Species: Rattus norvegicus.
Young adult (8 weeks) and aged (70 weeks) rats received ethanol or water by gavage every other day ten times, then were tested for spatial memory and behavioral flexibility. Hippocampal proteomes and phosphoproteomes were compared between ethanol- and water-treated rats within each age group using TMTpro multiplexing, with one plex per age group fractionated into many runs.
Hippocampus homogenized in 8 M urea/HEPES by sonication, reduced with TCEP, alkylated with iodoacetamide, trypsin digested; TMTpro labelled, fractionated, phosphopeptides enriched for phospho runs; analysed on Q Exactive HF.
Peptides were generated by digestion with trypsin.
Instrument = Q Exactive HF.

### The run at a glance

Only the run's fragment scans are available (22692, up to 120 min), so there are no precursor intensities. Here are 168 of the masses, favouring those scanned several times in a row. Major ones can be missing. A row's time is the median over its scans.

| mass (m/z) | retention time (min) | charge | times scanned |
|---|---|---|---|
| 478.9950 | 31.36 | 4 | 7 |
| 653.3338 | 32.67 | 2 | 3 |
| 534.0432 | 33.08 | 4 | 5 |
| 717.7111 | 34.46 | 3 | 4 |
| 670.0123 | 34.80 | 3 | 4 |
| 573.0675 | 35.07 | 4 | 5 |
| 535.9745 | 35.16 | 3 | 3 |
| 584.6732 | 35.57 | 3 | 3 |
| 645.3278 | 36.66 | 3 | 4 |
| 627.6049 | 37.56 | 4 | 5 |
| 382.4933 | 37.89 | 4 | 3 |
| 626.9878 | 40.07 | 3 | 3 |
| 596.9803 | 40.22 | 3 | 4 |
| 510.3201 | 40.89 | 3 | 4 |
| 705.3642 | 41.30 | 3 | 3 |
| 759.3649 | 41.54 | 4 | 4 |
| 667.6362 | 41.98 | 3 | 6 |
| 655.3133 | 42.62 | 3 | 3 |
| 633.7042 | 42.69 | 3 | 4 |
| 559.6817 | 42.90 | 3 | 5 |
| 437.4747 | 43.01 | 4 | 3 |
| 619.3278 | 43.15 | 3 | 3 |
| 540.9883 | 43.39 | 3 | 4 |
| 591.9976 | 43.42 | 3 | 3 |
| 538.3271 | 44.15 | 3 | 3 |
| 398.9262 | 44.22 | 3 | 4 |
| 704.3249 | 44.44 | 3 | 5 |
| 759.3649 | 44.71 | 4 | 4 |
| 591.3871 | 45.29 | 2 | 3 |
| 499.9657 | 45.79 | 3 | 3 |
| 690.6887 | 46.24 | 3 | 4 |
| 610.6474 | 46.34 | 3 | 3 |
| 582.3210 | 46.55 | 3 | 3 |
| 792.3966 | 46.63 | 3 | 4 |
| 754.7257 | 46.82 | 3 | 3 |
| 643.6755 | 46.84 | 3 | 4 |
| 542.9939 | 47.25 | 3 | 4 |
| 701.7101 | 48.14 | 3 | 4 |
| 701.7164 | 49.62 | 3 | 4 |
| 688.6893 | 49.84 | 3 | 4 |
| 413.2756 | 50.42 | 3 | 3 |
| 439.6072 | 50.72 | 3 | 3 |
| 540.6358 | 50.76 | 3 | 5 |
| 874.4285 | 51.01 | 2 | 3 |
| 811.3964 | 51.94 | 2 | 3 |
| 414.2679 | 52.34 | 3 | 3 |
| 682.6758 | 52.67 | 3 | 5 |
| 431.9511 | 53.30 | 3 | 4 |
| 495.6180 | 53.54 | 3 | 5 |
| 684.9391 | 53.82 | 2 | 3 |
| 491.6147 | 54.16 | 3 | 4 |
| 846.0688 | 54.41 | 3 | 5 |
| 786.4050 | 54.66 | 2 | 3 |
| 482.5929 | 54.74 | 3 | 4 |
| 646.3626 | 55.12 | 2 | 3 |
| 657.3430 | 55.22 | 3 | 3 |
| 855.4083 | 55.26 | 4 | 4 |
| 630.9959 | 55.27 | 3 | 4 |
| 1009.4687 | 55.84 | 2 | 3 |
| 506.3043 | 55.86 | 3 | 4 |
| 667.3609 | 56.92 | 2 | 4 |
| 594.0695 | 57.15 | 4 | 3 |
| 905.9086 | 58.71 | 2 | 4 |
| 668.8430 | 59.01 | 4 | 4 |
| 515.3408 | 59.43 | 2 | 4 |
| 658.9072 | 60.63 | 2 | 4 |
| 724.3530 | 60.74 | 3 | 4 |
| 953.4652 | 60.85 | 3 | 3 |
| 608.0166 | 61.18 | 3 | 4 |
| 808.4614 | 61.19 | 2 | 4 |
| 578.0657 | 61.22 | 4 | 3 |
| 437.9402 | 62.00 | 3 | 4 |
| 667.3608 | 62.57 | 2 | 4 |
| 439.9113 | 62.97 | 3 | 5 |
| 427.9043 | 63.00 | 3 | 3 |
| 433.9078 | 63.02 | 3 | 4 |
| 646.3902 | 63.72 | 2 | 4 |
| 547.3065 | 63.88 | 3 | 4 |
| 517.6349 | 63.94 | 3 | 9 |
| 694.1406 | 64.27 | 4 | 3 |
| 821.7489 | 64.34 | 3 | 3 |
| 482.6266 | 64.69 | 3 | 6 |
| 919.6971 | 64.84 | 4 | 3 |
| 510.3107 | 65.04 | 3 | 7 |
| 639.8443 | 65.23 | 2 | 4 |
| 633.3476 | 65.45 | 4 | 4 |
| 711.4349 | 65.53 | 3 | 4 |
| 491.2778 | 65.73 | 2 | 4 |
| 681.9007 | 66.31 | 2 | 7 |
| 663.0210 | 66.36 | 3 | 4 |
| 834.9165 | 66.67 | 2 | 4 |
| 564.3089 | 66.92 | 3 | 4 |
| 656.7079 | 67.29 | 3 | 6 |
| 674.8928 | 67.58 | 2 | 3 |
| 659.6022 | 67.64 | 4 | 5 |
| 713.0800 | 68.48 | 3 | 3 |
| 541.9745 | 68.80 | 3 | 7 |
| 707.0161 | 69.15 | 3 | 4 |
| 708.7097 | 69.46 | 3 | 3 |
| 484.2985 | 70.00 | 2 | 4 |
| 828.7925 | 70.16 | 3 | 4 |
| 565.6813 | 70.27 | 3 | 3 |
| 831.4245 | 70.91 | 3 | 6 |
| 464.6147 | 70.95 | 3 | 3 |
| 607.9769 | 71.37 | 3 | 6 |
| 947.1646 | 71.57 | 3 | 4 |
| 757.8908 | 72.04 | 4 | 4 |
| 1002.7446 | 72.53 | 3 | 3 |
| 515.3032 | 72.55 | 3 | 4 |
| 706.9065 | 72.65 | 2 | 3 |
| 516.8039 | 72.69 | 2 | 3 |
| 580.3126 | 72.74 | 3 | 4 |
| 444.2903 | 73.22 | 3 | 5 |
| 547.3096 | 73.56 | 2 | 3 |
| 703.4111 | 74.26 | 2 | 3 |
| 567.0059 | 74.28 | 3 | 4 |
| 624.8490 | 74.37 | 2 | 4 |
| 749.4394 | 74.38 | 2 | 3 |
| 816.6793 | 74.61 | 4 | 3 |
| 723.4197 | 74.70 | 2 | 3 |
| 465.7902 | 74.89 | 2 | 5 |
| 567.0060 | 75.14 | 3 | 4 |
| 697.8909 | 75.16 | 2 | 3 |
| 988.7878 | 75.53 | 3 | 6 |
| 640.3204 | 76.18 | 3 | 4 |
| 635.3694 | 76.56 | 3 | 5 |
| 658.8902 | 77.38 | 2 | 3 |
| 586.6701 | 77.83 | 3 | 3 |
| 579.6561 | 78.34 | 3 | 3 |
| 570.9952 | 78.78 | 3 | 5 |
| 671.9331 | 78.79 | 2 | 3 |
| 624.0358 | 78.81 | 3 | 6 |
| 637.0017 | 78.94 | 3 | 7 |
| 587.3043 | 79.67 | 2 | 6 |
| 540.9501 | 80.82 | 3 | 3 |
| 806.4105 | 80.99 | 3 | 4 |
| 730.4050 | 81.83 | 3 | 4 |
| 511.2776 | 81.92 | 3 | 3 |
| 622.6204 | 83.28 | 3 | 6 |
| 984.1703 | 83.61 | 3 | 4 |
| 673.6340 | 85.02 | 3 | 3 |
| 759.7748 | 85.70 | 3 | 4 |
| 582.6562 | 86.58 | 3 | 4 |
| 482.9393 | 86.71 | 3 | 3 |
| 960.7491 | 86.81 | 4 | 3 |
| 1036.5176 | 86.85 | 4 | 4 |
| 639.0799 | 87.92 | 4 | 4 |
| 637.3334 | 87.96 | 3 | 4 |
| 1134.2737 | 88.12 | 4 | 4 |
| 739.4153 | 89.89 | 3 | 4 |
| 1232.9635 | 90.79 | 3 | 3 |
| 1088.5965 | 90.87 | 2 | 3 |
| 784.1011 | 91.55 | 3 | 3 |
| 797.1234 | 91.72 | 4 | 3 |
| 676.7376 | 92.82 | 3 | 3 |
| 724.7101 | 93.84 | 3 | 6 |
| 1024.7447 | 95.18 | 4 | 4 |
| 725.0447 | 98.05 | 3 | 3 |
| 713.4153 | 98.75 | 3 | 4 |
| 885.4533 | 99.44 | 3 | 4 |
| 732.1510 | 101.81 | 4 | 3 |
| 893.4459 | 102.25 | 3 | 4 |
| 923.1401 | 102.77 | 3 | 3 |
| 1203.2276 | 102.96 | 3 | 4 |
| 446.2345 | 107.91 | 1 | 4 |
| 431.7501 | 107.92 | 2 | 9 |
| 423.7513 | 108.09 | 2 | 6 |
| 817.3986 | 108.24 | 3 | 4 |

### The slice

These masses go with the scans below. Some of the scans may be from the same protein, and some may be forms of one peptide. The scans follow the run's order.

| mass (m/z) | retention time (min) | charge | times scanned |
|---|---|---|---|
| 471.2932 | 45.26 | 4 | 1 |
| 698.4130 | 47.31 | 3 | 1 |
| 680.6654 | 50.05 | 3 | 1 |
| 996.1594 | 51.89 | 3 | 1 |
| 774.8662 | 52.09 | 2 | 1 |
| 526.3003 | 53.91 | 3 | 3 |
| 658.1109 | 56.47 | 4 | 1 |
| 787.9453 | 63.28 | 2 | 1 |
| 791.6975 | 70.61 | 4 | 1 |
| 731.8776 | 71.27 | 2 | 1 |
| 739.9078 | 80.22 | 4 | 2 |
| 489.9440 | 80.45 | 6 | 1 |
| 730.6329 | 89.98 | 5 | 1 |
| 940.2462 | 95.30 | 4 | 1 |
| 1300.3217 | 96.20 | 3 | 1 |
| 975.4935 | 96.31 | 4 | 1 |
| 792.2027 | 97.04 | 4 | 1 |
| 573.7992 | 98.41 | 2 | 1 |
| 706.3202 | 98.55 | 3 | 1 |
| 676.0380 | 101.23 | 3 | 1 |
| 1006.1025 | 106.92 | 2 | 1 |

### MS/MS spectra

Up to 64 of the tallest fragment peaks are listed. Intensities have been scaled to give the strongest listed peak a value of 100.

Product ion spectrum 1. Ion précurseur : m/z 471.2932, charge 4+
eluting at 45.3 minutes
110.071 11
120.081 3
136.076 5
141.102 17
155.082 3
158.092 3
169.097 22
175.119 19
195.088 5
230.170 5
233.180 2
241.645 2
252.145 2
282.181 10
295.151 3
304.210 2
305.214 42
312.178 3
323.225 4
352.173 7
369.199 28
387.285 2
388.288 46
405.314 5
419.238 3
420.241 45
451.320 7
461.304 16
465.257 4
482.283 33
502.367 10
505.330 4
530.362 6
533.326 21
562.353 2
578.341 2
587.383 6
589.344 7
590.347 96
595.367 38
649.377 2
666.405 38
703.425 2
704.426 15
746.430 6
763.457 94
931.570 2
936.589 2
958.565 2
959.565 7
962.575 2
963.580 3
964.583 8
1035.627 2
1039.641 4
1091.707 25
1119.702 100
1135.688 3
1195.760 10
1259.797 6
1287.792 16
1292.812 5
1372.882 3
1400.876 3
Ion assignments: 1119.702 (b5); 590.347 (b3); 763.457 (y7); 420.241 (b1); 305.214 (whole tag); 666.405 (y6); 595.367 (y5); 482.283 (y4); 369.199 (y3); 1091.707 (a5); 169.097 (int PA); 533.326 (b2); 175.119 (y1); 141.102 (int PA-28); 1287.792 (b7); 110.071 (H immonium); 502.367 (int PK[TMTpro]-28); 1195.760 (y8); 282.181 (int PAL); 352.173 (y3-17); 589.344 (int PALIGH); 530.362 (int PK[TMTpro]); 587.383 (int GPK[TMTpro]); 746.430 (y7-17); 1259.797 (a7); 195.088 (int GH); 1292.812 (y9); 505.330 (a2); 465.257 (y4-17); 1400.876 (b8); 312.178 (y2); 158.092 (y1-17); 295.151 (y2-17); 1372.882 (a8); 155.082 (int GP); 578.341 (y5-17); 562.353 (a3); 649.377 (y6-17); 241.645 (y4^2)
What it could be:
#1 [TMTpro]-DLGPK[TMTpro]PALIGHR | 99%
From: Glycerophosphodiester phosphodiesterase domain containing 5 (Gdpd5, A0A8I6GK08)

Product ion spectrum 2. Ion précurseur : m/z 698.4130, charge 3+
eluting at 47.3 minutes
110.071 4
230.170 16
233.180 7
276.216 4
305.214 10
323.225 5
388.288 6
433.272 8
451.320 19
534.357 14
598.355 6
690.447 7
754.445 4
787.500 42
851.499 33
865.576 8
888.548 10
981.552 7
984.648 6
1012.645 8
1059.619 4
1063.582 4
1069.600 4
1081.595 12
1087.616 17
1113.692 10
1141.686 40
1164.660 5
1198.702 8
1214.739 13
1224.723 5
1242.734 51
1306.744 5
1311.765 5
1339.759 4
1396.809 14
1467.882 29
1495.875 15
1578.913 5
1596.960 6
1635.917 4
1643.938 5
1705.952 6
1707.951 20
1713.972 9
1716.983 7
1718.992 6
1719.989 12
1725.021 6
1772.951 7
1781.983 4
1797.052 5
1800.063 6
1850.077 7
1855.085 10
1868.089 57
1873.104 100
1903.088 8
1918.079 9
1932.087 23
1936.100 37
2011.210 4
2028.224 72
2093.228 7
Ion assignments: 1242.734 (b5); 787.500 (y5-64); 1141.686 (b4); 851.499 (y5); 1467.882 (a8); 451.320 (y1); 1495.875 (b8); 534.357 (y2-64); 1396.809 (b7); 1214.739 (a5); 1081.595 (y7); 888.548 (y6-64); 1113.692 (a4); 305.214 (whole tag); 865.576 (b2); 433.272 (b1); 1012.645 (b3); 690.447 (y4-64); 2093.228 (precursor); 598.355 (y2); 1596.960 (y9-64); 984.648 (a3); 1224.723 (b5-18); 1643.938 (y9-17); 1164.660 (y8-64); 1578.913 (b9-64); 1063.582 (y7-18); 754.445 (y4)
What it could be:
#1 [TMTpro]-QK[TMTpro]FETPGVM[Oxidation]K[TMTpro] | 99%
From: 2-oxoglutarate dehydrogenase-like, mitochondrial (Ogdhl, D3ZQD3)

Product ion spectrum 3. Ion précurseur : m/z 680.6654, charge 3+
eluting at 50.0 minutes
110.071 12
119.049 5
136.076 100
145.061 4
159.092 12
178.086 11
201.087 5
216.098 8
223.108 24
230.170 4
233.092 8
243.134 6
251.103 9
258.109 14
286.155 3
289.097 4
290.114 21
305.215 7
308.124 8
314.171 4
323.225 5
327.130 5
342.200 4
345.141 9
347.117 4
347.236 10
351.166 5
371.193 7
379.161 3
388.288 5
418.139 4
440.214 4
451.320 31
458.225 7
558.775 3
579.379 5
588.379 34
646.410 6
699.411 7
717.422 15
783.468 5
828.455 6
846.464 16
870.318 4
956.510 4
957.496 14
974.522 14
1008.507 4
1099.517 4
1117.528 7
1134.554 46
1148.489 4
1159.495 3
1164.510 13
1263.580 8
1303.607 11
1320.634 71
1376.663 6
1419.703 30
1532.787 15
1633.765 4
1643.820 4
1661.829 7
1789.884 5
Ion assignments: 136.076 (Y immonium); 1320.634 (y7); 1134.554 (y6); 588.379 (y2); 451.320 (y1); 1419.703 (y8); 223.108 (a2); 290.114 (b3-18); 846.464 (y4); 717.422 (y3); 1532.787 (y9); 258.109 (int QE); 974.522 (y5); 957.496 (y5-17); 110.071 (H immonium); 159.092 (W immonium); 1303.607 (y7-17); 345.141 (int SGAE); 251.103 (b2); 233.092 (b2-18); 216.098 (int SGA); 308.124 (b3); 305.215 (whole tag); 1661.829 (y10); 699.411 (y3-18); 1117.528 (y6-17); 371.193 (int GAEL); 243.134 (int EL); 828.455 (y4-18); 351.166 (a4); 201.087 (int AE); 1789.884 (y12); 289.097 (int C[Carbamidomethyl]Q); 347.117 (int WC[Carbamidomethyl]); 145.061 (int SG); 314.171 (int AEL); 418.139 (int C[Carbamidomethyl]QE); 956.510 (y5-18); 342.200 (int ELV); 1643.820 (y10-18); 286.155 (int VW); 558.775 (y6-18^2); 379.161 (b4)
What it could be:
#1 YSGAELVWC[Carbamidomethyl]QEEHK[TMTpro] | 99%
From: 2-oxoglutarate dehydrogenase-like, mitochondrial (Ogdhl, D3ZQD3)

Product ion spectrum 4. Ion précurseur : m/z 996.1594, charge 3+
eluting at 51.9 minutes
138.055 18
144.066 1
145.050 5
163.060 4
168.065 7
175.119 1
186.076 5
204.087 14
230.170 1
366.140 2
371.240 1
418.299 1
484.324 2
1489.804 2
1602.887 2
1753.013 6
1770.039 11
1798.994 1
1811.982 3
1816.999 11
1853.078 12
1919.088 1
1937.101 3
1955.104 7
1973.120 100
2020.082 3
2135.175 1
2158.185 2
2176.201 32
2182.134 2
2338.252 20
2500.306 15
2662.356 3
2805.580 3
Ion assignments: -
What it could be: not identified

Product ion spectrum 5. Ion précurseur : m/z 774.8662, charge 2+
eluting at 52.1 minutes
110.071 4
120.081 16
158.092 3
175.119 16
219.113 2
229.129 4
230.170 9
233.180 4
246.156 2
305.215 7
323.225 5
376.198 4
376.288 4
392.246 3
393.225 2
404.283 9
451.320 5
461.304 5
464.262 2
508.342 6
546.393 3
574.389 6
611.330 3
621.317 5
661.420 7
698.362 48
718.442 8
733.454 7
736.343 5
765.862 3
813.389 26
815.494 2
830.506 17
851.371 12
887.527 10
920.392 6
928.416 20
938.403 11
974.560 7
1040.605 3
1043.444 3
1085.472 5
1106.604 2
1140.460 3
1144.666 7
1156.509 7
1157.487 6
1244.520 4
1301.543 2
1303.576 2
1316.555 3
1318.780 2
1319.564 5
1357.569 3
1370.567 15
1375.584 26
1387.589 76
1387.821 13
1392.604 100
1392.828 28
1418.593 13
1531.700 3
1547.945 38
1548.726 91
Ion assignments: 1548.726 (precursor); 698.362 (y6); 813.389 (y7); 928.416 (y8); 120.081 (F immonium); 175.119 (y1); 851.371 (b5); 938.403 (b6); 305.215 (whole tag); 1156.509 (b8); 920.392 (b6-18); 1157.487 (y10); 736.343 (b4); 621.317 (b3); 1085.472 (b7); 229.129 (y2-17); 376.198 (y3-17); 1043.444 (y9); 158.092 (y1-17); 765.862 (precursor-18^2); 611.330 (y5); 392.246 (b1); 1140.460 (y10-17); 464.262 (y4); 1303.576 (b9); 246.156 (y2); 393.225 (y3)
What it could be:
#1 [TMTpro]-SNDDDSFAFAR | 99%
From: Cystathionine beta-synthase (Cbs, P32232)
Looks chimeric with: [TMTpro]-VGLSGPPGAGK[TMTpro]/2 at m/z 774.47, with 451.320 (y1); 461.304 (b2); 508.342 (y2); 574.389 (b3); 661.420 (b4); 718.442 (b5); 733.454 (y5); 815.494 (b6); 830.506 (y6); 887.527 (y7); 974.560 (y8); 1040.605 (b9); 1144.666 (y10)

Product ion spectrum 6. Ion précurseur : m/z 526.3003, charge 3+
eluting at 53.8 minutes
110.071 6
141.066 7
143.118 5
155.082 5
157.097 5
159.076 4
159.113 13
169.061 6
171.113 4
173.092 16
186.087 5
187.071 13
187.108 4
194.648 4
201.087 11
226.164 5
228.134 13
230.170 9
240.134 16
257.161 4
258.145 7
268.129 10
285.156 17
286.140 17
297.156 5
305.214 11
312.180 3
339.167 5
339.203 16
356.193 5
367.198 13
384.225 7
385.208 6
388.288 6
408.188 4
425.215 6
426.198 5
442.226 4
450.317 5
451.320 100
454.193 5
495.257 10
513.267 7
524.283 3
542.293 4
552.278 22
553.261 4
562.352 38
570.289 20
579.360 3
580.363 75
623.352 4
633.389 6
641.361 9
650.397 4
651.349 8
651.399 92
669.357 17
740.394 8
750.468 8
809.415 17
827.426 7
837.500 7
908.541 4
Ion assignments: 451.320 (y1); 651.399 (y3); 580.363 (y2); 562.352 (y2-18); 552.278 (b6-18); 570.289 (b6); 669.357 (b7); 809.415 (b9-18); 286.140 (b3); 285.156 (int VQG); 173.092 (int AE-28); 228.134 (int VQ); 187.071 (b2); 367.198 (b4-18); 159.113 (int SV-28); 305.214 (whole tag); 201.087 (int AE); 268.129 (b3-18); 495.257 (b5-18); 641.361 (a7); 740.394 (b8); 651.349 (b7-18); 750.468 (y4); 513.267 (b5); 827.426 (b9); 384.225 (int GVVQ); 837.500 (y5); 258.145 (a3); 169.061 (b2-18); 633.389 (y3-18); 385.208 (b4); 186.087 (int QG); 356.193 (int QGVA); 143.118 (int VA-28); 157.097 (int GV); 226.164 (y1^2); 187.108 (int SV); 908.541 (y6); 542.293 (a6); 171.113 (int VA); 553.261 (b6-17); 159.076 (a2)
What it could be:
#1 EGVVQGVASVAEK[TMTpro] | 99%
From: Beta-synuclein (Sncb, Q63754)

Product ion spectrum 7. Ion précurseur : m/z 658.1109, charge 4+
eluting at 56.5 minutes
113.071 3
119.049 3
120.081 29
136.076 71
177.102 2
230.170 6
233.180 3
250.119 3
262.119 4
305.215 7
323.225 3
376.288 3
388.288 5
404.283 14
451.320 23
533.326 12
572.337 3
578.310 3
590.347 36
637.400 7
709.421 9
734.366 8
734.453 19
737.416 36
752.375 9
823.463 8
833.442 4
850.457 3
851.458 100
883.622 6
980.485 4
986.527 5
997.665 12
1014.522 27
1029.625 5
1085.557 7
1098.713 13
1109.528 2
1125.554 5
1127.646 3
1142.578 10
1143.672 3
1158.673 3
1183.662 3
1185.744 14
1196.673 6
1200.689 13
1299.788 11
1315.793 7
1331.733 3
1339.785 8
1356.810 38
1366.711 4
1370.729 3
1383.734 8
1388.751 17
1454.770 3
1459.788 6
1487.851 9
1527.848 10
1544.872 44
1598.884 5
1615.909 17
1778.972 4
Ion assignments: 851.458 (b5); 136.076 (Y immonium); 1544.872 (y9); 1356.810 (y7); 737.416 (b4); 590.347 (b3); 120.081 (F immonium); 1014.522 (b6); 451.320 (y1); 1615.909 (y10); 404.283 (b1); 1185.744 (y5); 1098.713 (y4); 533.326 (b2); 997.665 (y3); 1299.788 (y6); 1527.848 (y9-17); 1142.578 (b8); 1487.851 (y8); 709.421 (a4); 1339.785 (y7-17); 823.463 (a5); 1085.557 (b7); 305.215 (whole tag); 883.622 (y2); 986.527 (a6); 1125.554 (b8-17); 1598.884 (y10-17); 833.442 (b5-18); 262.119 (int FN); 1778.972 (y11); 572.337 (b3-18); 376.288 (a1)
What it could be:
#1 [TMTpro]-VEGFNYAGMGNSTNK[TMTpro]K[TMTpro] | 99%
From: ATP-dependent RNA helicase A (Dhx9, A0A8I6ABZ7)

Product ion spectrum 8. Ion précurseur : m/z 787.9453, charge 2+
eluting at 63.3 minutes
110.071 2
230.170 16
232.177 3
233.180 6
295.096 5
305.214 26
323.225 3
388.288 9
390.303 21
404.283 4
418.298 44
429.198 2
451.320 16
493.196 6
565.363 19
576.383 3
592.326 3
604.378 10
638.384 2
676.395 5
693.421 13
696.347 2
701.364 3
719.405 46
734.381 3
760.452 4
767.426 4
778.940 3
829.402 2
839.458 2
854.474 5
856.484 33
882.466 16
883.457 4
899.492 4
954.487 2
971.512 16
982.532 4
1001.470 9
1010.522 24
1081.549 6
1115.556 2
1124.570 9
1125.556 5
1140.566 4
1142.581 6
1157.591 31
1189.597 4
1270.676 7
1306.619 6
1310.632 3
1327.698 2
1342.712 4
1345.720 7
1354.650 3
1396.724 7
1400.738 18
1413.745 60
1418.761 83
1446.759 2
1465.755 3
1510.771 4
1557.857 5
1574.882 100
Ion assignments: 1574.882 (precursor); 719.405 (b3); 418.298 (b1); 856.484 (y4); 1157.591 (y6); 305.214 (whole tag); 1010.522 (b5); 390.303 (a1); 565.363 (y2); 882.466 (b4); 451.320 (y1); 971.512 (y5); 693.421 (y3); 604.378 (b2); 1124.570 (b6); 854.474 (a4); 676.395 (y3-17); 1140.566 (y6-17); 982.532 (a5); 576.383 (a2); 778.940 (precursor-18^2); 839.458 (y4-17); 954.487 (y5-17)
What it could be:
#1 [TMTpro]-IWDYQNK[TMTpro] | 99%
From: Coatomer subunit beta' (Copb2, O35142)

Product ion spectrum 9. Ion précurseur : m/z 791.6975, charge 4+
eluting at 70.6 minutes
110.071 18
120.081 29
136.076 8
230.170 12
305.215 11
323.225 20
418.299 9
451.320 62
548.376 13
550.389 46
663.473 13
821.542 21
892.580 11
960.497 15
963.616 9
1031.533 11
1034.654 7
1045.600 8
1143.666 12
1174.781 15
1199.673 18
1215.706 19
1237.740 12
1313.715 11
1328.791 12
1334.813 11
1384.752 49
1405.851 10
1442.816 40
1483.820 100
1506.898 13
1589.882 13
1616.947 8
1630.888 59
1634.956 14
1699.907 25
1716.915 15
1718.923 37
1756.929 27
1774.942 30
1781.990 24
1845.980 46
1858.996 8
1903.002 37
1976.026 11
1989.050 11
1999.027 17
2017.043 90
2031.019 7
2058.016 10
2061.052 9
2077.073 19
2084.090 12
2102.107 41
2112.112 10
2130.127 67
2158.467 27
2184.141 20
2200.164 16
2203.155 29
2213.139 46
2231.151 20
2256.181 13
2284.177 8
Ion assignments: 1483.820 (b12); 2017.043 (b18); 2130.127 (b19); 451.320 (y1); 1630.888 (b13); 1384.752 (b11); 550.389 (y2); 1845.980 (b16); 1903.002 (b17); 1774.942 (b15); 120.081 (F immonium); 1756.929 (b15-18); 1699.907 (b14-18); 821.542 (y5); 2184.141 (b20-17); 1199.673 (b8); 110.071 (H immonium); 1999.027 (b18-18); 663.473 (y3); 1313.715 (b10); 305.215 (whole tag); 892.580 (y6); 1989.050 (a18); 2112.112 (b19-18); 963.616 (y7); 1034.654 (y8)
What it could be:
#1 TK[TMTpro]EQASHLGGAVFSGAGNIAAATGLVK[TMTpro] | 99%
From: Beta-synuclein (Sncb, Q63754)

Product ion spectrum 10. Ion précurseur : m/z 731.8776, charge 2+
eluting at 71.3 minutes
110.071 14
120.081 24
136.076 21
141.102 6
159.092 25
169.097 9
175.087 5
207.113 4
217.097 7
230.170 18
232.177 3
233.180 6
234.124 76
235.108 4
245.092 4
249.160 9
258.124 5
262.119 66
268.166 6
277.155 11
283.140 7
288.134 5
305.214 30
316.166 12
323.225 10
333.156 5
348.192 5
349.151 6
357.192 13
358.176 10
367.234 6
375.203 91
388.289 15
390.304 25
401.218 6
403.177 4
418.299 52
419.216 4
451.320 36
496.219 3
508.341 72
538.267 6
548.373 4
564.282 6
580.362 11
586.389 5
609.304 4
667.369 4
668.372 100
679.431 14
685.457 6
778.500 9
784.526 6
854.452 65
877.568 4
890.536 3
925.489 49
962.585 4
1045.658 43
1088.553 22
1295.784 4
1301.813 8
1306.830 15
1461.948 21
Ion assignments: 668.372 (y3); 375.203 (b3); 234.124 (a2); 508.341 (y2); 262.119 (b2); 854.452 (y4); 925.489 (y5); 451.320 (y1); 305.214 (whole tag); 159.092 (W immonium); 120.081 (F immonium); 1088.553 (y6); 136.076 (Y immonium); 357.192 (b3-18); 277.155 (int LY); 358.176 (b3-17); 249.160 (int LY-28); 538.267 (b4); 258.124 (int AW); 348.192 (int LYA); 245.092 (b2-17); 419.216 (y4-17^2); 235.108 (int YA); 609.304 (b5); 207.113 (int YA-28)
What it could be:
#1 NFLYAWC[Carbamidomethyl]GK[TMTpro] | 99%
From: ATP-dependent RNA helicase A (Dhx9, A0A8I6ABZ7)

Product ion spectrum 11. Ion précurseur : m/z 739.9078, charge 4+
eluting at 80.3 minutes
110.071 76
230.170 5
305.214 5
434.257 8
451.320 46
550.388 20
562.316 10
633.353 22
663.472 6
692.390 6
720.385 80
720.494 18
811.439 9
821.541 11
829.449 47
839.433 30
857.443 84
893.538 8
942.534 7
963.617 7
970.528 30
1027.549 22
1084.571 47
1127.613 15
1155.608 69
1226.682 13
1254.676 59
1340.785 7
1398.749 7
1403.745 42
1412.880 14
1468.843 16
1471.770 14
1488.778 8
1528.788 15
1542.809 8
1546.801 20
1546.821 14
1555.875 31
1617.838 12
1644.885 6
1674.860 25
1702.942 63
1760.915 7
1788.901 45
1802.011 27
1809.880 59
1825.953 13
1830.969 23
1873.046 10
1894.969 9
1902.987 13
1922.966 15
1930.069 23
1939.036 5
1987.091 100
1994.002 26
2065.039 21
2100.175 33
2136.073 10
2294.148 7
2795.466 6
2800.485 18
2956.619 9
Ion assignments: -
What it could be: no confident match

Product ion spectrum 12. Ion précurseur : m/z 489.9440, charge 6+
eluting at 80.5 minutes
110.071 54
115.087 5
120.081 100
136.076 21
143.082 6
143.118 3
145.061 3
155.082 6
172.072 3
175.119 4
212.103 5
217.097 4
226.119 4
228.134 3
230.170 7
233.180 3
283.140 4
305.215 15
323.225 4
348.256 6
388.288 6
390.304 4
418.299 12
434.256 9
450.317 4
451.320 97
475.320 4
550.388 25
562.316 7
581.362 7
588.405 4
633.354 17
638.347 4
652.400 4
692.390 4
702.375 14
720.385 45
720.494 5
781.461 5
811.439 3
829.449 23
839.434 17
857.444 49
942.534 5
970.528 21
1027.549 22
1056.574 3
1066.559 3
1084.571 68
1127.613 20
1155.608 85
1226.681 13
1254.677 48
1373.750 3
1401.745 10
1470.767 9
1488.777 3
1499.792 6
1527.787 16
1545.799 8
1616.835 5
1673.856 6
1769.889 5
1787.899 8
Against scan 9, this peptide measures about 229.14 Da lighter. Recurring here: scan 9's y1 and y2. Shifted by that mass: scan 9's b8 to 970.528 (b6 here), b10 to 1084.571 (b8 here), b11 to 1155.608 (b9 here), b12 to 1254.677 (b10 here), b13 to 1401.745 (b11 here).
Ion assignments: 120.081 (F immonium); 451.320 (y1); 1155.608 (b9); 1084.571 (b8); 110.071 (H immonium); 857.444 (b5); 1254.677 (b10); 720.385 (b4); 550.388 (y2); 829.449 (a5); 1027.549 (b7); 970.528 (b6); 1127.613 (a9); 839.434 (b5-18); 633.354 (b3); 1527.787 (b13-18); 305.215 (whole tag); 702.375 (b4-18); 1226.681 (a10); 1401.745 (b11); 1470.767 (b12-18); 434.256 (b1); 1545.799 (b13); 1787.899 (b16); 562.316 (b2); 143.082 (int AA); 1673.856 (b15); 720.494 (y4); 1616.835 (b14); 942.534 (a6); 1769.889 (b16-18); 115.087 (int AA-28); 692.390 (a4); 172.072 (int GN); 145.061 (int SG); 1488.777 (b12); 1066.559 (b8-18); 1373.750 (a11); 228.134 (int NI); 1056.574 (a8)
What it could be:
#1 [TMTpro]-EQASHLGGAVFSGAGNIAAATGLVK[TMTpro] | 99%
From: Beta-synuclein (Sncb, Q63754)

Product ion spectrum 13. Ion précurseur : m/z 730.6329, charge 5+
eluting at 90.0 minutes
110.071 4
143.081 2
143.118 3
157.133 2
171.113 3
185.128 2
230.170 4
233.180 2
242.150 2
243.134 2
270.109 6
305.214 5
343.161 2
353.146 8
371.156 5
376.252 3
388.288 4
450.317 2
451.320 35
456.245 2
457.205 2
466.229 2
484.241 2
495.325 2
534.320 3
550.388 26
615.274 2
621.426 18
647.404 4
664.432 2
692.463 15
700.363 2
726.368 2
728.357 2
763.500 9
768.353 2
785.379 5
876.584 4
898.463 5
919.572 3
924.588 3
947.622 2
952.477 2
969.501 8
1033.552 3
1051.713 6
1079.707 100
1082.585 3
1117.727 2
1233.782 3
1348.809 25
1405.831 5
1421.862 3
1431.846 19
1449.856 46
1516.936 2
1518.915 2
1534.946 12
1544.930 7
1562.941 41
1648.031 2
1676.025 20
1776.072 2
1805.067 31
Ion assignments: 1079.707 (b5); 1449.856 (b9); 1562.941 (b10); 451.320 (y1); 1805.067 (b12); 550.388 (y2); 1348.809 (b8); 1676.025 (b11); 1431.846 (b9-18); 621.426 (y3); 692.463 (y4); 1534.946 (a10); 763.500 (y5); 1544.930 (b10-18); 270.109 (int PGD); 1051.713 (a5); 371.156 (int PGDT); 305.214 (whole tag); 876.584 (y6); 647.404 (b4); 534.320 (b3); 376.252 (b1); 171.113 (int GI); 1421.862 (a9); 143.118 (int GI-28); 1233.782 (b7); 947.622 (y7); 185.128 (int LA); 1117.727 (y9); 457.205 (int PTSGN); 1648.031 (a11); 143.081 (int AA); 484.241 (int PGDTI); 157.133 (int LA-28); 243.134 (int IE); 343.161 (int PTSG); 242.150 (int GLA)
What it could be:
#1 [TMTpro]-AGTLK[TMTpro]PGDTIIEPTSGNTGIGLALAAAVK[TMTpro] | 99%
From: Cystathionine beta-synthase (Cbs, P32232)

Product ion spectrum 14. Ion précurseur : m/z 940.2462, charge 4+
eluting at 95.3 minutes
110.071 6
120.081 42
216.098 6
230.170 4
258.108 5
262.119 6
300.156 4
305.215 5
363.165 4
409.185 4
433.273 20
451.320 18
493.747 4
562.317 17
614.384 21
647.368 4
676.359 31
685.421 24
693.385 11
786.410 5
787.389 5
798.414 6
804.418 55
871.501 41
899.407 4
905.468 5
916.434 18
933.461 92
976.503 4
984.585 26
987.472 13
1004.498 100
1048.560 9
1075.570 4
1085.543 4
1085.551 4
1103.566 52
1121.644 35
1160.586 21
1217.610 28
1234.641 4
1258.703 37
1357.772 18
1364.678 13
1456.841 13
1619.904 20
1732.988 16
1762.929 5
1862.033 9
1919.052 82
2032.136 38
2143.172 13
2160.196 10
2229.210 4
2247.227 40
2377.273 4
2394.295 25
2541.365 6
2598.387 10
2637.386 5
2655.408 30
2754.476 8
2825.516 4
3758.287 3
Ion assignments: 1004.498 (b6); 933.461 (b5); 1919.052 (y13); 804.418 (b4); 1103.566 (b7); 120.081 (F immonium); 871.501 (y4); 2247.227 (y16); 2032.136 (y14); 1258.703 (y7); 1121.644 (y6); 676.359 (b3); 2655.408 (y20); 1217.610 (b9); 984.585 (y5); 2394.295 (y17); 685.421 (y3); 1160.586 (b8); 614.384 (y2); 1619.904 (y10); 433.273 (b1); 1357.772 (y8); 451.320 (y1); 916.434 (b5-17); 562.317 (b2); 1732.988 (y11); 2143.172 (y15-17); 987.472 (b6-17); 1364.678 (b10); 1456.841 (y9); 2160.196 (y15); 2598.387 (y19); 1862.033 (y12); 2754.476 (y21); 2541.365 (y18); 110.071 (H immonium); 262.119 (int GGF); 216.098 (int SQ); 905.468 (a5); 787.389 (b4-17); 2637.386 (y20-18); 305.215 (whole tag); 786.410 (b4-18); 258.108 (int QE); 976.503 (a6); 300.156 (int EAV); 1085.551 (b7-18); 363.165 (int FSQ); 2229.210 (y16-18); 2377.273 (y17-17); 409.185 (int GGFF); 2825.516 (y22); 1075.570 (a7)
What it could be:
#1 [TMTpro]-QENQEAVGGFFSQIGELYVVHHLWAYK[TMTpro] | 99%
From: Nipsnap homolog 1 (Nipsnap1, A0A8I6ALY8)

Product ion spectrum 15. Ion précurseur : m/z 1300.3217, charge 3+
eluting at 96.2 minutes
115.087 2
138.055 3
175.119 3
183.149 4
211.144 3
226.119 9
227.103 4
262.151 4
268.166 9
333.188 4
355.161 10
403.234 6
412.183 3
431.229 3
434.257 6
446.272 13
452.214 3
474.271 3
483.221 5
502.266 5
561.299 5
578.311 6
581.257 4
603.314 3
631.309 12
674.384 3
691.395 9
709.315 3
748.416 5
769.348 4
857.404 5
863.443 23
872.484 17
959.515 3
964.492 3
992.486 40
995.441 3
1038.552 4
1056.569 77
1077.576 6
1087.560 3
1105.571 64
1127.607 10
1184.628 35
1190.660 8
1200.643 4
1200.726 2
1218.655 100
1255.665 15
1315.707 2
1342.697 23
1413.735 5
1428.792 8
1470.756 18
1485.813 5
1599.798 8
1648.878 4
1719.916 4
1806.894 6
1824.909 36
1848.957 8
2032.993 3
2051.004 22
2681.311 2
Ion assignments: 1218.655 (b9); 1056.569 (y10); 1105.571 (b8); 992.486 (b7); 1824.909 (y19); 1184.628 (y12); 863.443 (b6); 1342.697 (y14); 2051.004 (y21); 1470.756 (y16); 872.484 (y8); 1255.665 (y13); 446.272 (y4); 631.309 (int PLGYAE); 355.161 (int EPQ); 1127.607 (y11); 691.395 (b4); 268.166 (int PLG); 226.119 (int PQ); 1599.798 (y17); 1190.660 (a9); 1428.792 (b11); 1848.957 (b15); 1077.576 (a8); 1806.894 (y19-18); 434.257 (b1); 578.311 (b3); 1413.735 (y15); 561.299 (y5); 748.416 (b5); 502.266 (int PLGYA); 1485.813 (b12); 483.221 (int PQEGA); 262.151 (y2); 1200.643 (b9-18); 183.149 (int LP-28); 1038.552 (y10-18); 1648.878 (b13); 581.257 (int PEPQE); 227.103 (int EP); 1719.916 (b14); 333.188 (y3); 431.229 (int PLGY); 2032.993 (y21-18); 175.119 (y1); 412.183 (int PQEG); 211.144 (int LP); 1087.560 (b8-18); 959.515 (y9); 964.492 (a7); 452.214 (int PEPQ); 674.384 (y6); 2681.311 (y27); 1315.707 (b10)
What it could be:
#1 [TMTpro]-EGSLGDELLPLGYAEPEPQEGASAGAPSPTLDLASR | 99%
From: Potassium channel tetramerization domain containing 12 (Kctd12, A0A8I5Y7I2)

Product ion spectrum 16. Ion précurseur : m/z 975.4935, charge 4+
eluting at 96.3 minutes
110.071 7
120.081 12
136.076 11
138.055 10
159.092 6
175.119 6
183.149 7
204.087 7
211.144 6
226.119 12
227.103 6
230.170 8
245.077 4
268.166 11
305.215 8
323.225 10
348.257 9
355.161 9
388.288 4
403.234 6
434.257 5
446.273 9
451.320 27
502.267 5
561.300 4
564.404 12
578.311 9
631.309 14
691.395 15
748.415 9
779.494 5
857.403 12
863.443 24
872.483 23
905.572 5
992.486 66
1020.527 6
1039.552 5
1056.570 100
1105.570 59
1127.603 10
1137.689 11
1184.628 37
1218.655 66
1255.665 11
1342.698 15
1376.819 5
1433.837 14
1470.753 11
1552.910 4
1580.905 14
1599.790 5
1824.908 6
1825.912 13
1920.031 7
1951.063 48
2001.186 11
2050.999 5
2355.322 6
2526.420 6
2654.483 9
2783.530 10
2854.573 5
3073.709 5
Same neutral mass as scan 15, in a different charge state and at about the same time. The peaks in common include that scan's y11, y12, y13, y14, y16, y17, y19 and y21.
Ion assignments: 1056.570 (y10); 992.486 (b7); 1218.655 (b9); 1105.570 (b8); 1184.628 (y12); 863.443 (b6); 872.483 (y8); 691.395 (b4); 1342.698 (y14); 631.309 (int PLGYAE); 1825.912 (y19 iso1); 226.119 (int PQ); 1255.665 (y13); 1470.753 (y16); 268.166 (int PLG); 136.076 (Y immonium); 1127.603 (y11); 355.161 (int EPQ); 748.415 (b5); 578.311 (b3); 446.273 (y4); 305.215 (whole tag); 183.149 (int LP-28); 1824.908 (y19); 175.119 (y1); 211.144 (int LP); 227.103 (int EP); 2050.999 (y21); 1599.790 (y17); 502.267 (int PLGYA); 434.257 (b1); 561.300 (y5); 245.077 (int DE)
What it could be:
#1 [TMTpro]-EGSLGDELLPLGYAEPEPQEGASAGAPSPTLDLASR | 99%
From: Potassium channel tetramerization domain containing 12 (Kctd12, A0A8I5Y7I2)

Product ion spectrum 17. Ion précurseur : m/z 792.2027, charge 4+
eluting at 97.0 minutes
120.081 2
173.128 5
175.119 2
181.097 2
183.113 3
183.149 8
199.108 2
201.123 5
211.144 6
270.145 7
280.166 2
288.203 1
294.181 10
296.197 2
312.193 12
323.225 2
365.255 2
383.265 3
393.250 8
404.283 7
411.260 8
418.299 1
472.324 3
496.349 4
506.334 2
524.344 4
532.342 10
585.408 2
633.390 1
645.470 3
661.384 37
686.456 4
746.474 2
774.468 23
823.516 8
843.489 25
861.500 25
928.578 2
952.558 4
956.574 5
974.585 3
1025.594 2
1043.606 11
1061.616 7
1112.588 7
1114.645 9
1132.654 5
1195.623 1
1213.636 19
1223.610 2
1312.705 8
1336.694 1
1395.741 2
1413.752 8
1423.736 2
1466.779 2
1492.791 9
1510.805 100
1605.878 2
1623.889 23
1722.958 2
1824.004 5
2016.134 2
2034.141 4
Ion assignments: 1510.805 (y13); 661.384 (b3); 843.489 (b5-18); 861.500 (b5); 774.468 (b4); 1623.889 (y14); 1213.636 (y10); 312.193 (int PLT); 1043.606 (b7-18); 532.342 (b2); 294.181 (int PLT-18); 1114.645 (b8-18); 1492.791 (y13-18); 183.149 (int PL-28); 1413.752 (y12); 823.516 (y7); 1312.705 (y11); 411.260 (int PLTV); 1112.588 (y9); 1061.616 (b7); 404.283 (b1); 211.144 (int PL); 201.123 (int LS); 173.128 (int LS-28); 1132.654 (b8); 1824.004 (y16); 956.574 (b6-18); 686.456 (y6); 2034.141 (y18); 524.344 (int PLTVL); 952.558 (y8); 974.585 (b6); 183.113 (int LS-18); 472.324 (y4); 2016.134 (y18-18); 585.408 (y5); 1605.878 (y14-18); 175.119 (y1); 1722.958 (y15); 746.474 (a4); 1395.741 (y12-18); 181.097 (int PT-18); 199.108 (int PT); 1195.623 (y10-18); 633.390 (a3); 288.203 (y2)
What it could be:
#1 [TMTpro]-VQELSLSAPLTVLPTVTC[Carbamidomethyl]EHTIAILR | 99%
From: Cystathionine beta-synthase (Cbs, P32232)

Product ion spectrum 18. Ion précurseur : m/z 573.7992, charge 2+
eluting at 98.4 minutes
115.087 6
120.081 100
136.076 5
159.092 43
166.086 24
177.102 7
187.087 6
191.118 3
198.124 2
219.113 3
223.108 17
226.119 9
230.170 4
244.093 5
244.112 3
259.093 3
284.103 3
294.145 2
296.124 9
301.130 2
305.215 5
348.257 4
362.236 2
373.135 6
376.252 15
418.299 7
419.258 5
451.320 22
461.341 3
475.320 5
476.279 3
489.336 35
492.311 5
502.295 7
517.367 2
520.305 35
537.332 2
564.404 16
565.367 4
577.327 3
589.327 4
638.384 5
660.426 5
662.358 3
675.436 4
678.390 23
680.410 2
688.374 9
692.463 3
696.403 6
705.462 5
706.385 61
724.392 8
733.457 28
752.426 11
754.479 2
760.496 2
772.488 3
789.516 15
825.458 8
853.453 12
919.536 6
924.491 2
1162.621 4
Ion assignments: 120.081 (F immonium); 706.385 (b4); 159.092 (W immonium); 520.305 (b3); 166.086 (y1); 678.390 (a4); 223.108 (y2); 853.453 (b5); 688.374 (b4-18); 825.458 (a5); 502.295 (b3-18); 305.215 (whole tag); 492.311 (a3); 419.258 (b2); 191.118 (int FA-28); 219.113 (int FA); 924.491 (b6); 294.145 (y3); 362.236 (b1)
What it could be:
#1 [TMTpro]-GGTWFAGF | 99%
From: NADH dehydrogenase [ubiquinone] flavoprotein 1, mitochondrial (Ndufv1, A0A8I6ALF5)

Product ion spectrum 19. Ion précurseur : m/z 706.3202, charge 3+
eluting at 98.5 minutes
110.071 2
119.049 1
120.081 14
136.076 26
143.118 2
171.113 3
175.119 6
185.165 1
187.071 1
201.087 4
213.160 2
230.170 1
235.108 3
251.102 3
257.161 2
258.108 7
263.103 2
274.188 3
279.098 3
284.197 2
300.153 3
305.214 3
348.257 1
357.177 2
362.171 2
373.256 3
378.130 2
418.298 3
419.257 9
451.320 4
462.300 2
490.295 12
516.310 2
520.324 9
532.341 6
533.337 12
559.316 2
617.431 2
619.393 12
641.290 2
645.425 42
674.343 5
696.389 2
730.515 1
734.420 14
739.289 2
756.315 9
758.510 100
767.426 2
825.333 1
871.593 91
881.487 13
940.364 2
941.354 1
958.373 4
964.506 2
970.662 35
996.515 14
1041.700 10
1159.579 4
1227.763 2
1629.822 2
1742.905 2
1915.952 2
Ion assignments: 136.076 (Y immonium); 996.515 (y8); 734.420 (y6); 120.081 (F immonium); 881.487 (y7); 490.295 (b2); 619.393 (y5); 520.324 (y4); 419.257 (b1); 756.315 (b4); 175.119 (y1); 1159.579 (y9); 958.373 (b6); 373.256 (y3); 305.214 (whole tag); 274.188 (y2); 739.289 (b4-17); 378.130 (int DFD); 462.300 (a2); 641.290 (b3); 257.161 (y2-17); 362.171 (int FDV); 940.364 (b6-18); 941.354 (b6-17); 825.333 (b5-18)
What it could be:
#1 [TMTpro]-NAC[Trioxidation]DSDYDFDVFVVR | 90%
From: NADH dehydrogenase [ubiquinone] flavoprotein 1, mitochondrial (Ndufv1, A0A8I6ALF5)

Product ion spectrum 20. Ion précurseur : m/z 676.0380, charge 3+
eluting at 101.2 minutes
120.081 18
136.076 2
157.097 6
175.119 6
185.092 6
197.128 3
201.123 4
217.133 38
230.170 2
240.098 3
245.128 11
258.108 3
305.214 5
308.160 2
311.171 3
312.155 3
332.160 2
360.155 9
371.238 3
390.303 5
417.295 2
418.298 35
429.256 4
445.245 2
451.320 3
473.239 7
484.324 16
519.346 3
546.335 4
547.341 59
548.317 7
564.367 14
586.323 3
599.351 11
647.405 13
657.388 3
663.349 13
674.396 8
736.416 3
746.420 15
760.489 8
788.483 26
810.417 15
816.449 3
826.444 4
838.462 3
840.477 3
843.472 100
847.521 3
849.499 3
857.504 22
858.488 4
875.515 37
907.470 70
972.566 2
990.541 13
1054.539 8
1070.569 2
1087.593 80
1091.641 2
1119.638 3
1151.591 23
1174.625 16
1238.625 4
Ion assignments: 843.472 (y7-64); 1087.593 (y9-64); 907.470 (y7); 547.341 (b2); 217.133 (int PF-28); 875.515 (b5); 418.298 (b1); 788.483 (b4); 1151.591 (y9); 857.504 (b5-18); 120.081 (F immonium); 484.324 (y4-64); 1174.625 (y10-64); 810.417 (y6); 746.420 (y6-64); 990.541 (y8-64); 647.405 (a3); 663.349 (y5); 599.351 (y5-64); 245.128 (int PF); 360.155 (int PFD); 760.489 (a4); 1054.539 (y8); 473.239 (int PFDL); 548.317 (y4); 157.097 (int SP-28); 175.119 (y1); 185.092 (int SP); 305.214 (whole tag); 390.303 (a1); 1238.625 (y10); 858.488 (b5-17); 201.123 (int IS); 1119.638 (b7); 519.346 (a2); 586.323 (int PFDLI); 847.521 (a5); 657.388 (b3-18); 258.108 (int EQ); 371.238 (y3-64); 240.098 (int EQ-18); 445.245 (int ISPF); 1091.641 (a7); 332.160 (int SPF); 972.566 (b6)
What it could be:
#1 [TMTpro]-LEQISPFPFDLIM[Oxidation]R | 99%
From: 2-oxoglutarate dehydrogenase-like, mitochondrial (Ogdhl, D3ZQD3)

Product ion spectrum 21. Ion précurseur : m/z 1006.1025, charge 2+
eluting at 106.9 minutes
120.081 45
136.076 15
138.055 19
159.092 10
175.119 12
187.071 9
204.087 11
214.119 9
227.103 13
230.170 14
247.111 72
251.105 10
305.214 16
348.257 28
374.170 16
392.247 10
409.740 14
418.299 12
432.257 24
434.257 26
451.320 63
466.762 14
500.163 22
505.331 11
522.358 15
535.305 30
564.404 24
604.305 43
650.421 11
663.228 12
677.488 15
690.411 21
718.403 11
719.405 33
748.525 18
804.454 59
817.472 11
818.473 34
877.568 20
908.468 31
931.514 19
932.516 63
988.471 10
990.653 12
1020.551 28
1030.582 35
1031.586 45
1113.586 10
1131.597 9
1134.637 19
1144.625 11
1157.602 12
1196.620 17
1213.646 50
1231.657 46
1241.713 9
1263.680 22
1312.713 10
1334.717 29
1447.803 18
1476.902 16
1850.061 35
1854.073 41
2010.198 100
Ion assignments: 451.320 (y1); 120.081 (F immonium); 908.468 (b5); 535.305 (b2); 1334.717 (b9); 434.257 (b1); 564.404 (y2); 1263.680 (b8); 877.568 (y5); 1134.637 (b7); 1447.803 (b10); 748.525 (y4); 374.170 (int PFE); 305.214 (whole tag); 1476.902 (y10); 677.488 (y3); 990.653 (y6)
What it could be:
#1 [TMTpro]-ETPFELIEALLK[TMTpro] | 99%
From: ATP-dependent RNA helicase A (Dhx9, A0A8I6ABZ7)

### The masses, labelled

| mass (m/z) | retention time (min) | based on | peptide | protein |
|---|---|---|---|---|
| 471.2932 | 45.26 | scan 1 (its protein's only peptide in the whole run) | [TMTpro]-DLGPK[TMTpro]PALIGHR | Gdpd5 (rests on one peptide) |
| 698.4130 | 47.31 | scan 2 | [TMTpro]-QK[TMTpro]FETPGVM[Oxidation]K[TMTpro] | Ogdhl |
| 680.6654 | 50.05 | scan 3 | YSGAELVWC[Carbamidomethyl]QEEHK[TMTpro] | Ogdhl |
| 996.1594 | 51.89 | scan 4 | not assigned | - |
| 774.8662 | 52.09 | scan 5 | [TMTpro]-SNDDDSFAFAR | Cbs |
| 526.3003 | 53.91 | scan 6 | EGVVQGVASVAEK[TMTpro] | Sncb |
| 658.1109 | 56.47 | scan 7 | [TMTpro]-VEGFNYAGMGNSTNK[TMTpro]K[TMTpro] | Dhx9 |
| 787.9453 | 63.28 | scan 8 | [TMTpro]-IWDYQNK[TMTpro] | Copb2 |
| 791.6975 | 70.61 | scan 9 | TK[TMTpro]EQASHLGGAVFSGAGNIAAATGLVK[TMTpro] | Sncb |
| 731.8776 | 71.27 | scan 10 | NFLYAWC[Carbamidomethyl]GK[TMTpro] | Dhx9 |
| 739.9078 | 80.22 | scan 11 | not assigned | - |
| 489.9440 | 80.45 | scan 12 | [TMTpro]-EQASHLGGAVFSGAGNIAAATGLVK[TMTpro] | Sncb |
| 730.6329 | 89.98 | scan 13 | [TMTpro]-AGTLK[TMTpro]PGDTIIEPTSGNTGIGLALAAAVK[TMTpro] | Cbs |
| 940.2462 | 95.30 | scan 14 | [TMTpro]-QENQEAVGGFFSQIGELYVVHHLWAYK[TMTpro] | Nipsnap1 |
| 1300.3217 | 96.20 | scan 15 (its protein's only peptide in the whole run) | [TMTpro]-EGSLGDELLPLGYAEPEPQEGASAGAPSPTLDLASR | Kctd12 (rests on one peptide) |
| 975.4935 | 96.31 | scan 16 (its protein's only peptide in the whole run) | [TMTpro]-EGSLGDELLPLGYAEPEPQEGASAGAPSPTLDLASR | Kctd12 (rests on one peptide) |
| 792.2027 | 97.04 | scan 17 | [TMTpro]-VQELSLSAPLTVLPTVTC[Carbamidomethyl]EHTIAILR | Cbs |
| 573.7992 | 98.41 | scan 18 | [TMTpro]-GGTWFAGF | Ndufv1 |
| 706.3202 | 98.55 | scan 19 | [TMTpro]-NAC[Trioxidation]DSDYDFDVFVVR | Ndufv1 |
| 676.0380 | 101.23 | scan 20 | [TMTpro]-LEQISPFPFDLIM[Oxidation]R | Ogdhl |
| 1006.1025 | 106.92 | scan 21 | [TMTpro]-ETPFELIEALLK[TMTpro] | Dhx9 |

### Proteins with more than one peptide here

- Scans 2, 3 and 20: 3 peptides of 2-oxoglutarate dehydrogenase-like, mitochondrial (Ogdhl, D3ZQD3). These scans cover residues 223-232, 916-929 and 934-947 of its 1010 residues.
- Scans 5, 13 and 17: 3 peptides of Cystathionine beta-synthase (Cbs, P32232). These scans cover residues 130-158, 323-333 and 410-435 of its 561 residues.
- Scans 6, 9 and 12: 3 peptides of Beta-synuclein (Sncb, Q63754). These scans cover residues 46-85 of its 137 residues.
- Scans 7, 10 and 21: 3 peptides of ATP-dependent RNA helicase A (Dhx9, A0A8I6ABZ7). These scans cover residues 6-14, 40-55 and 634-645 of its 1392 residues.
- Scans 18 and 19: 2 peptides of NADH dehydrogenase [ubiquinone] flavoprotein 1, mitochondrial (Ndufv1, A0A8I6ALF5). These scans cover residues 185-199 and 258-265 of its 464 residues.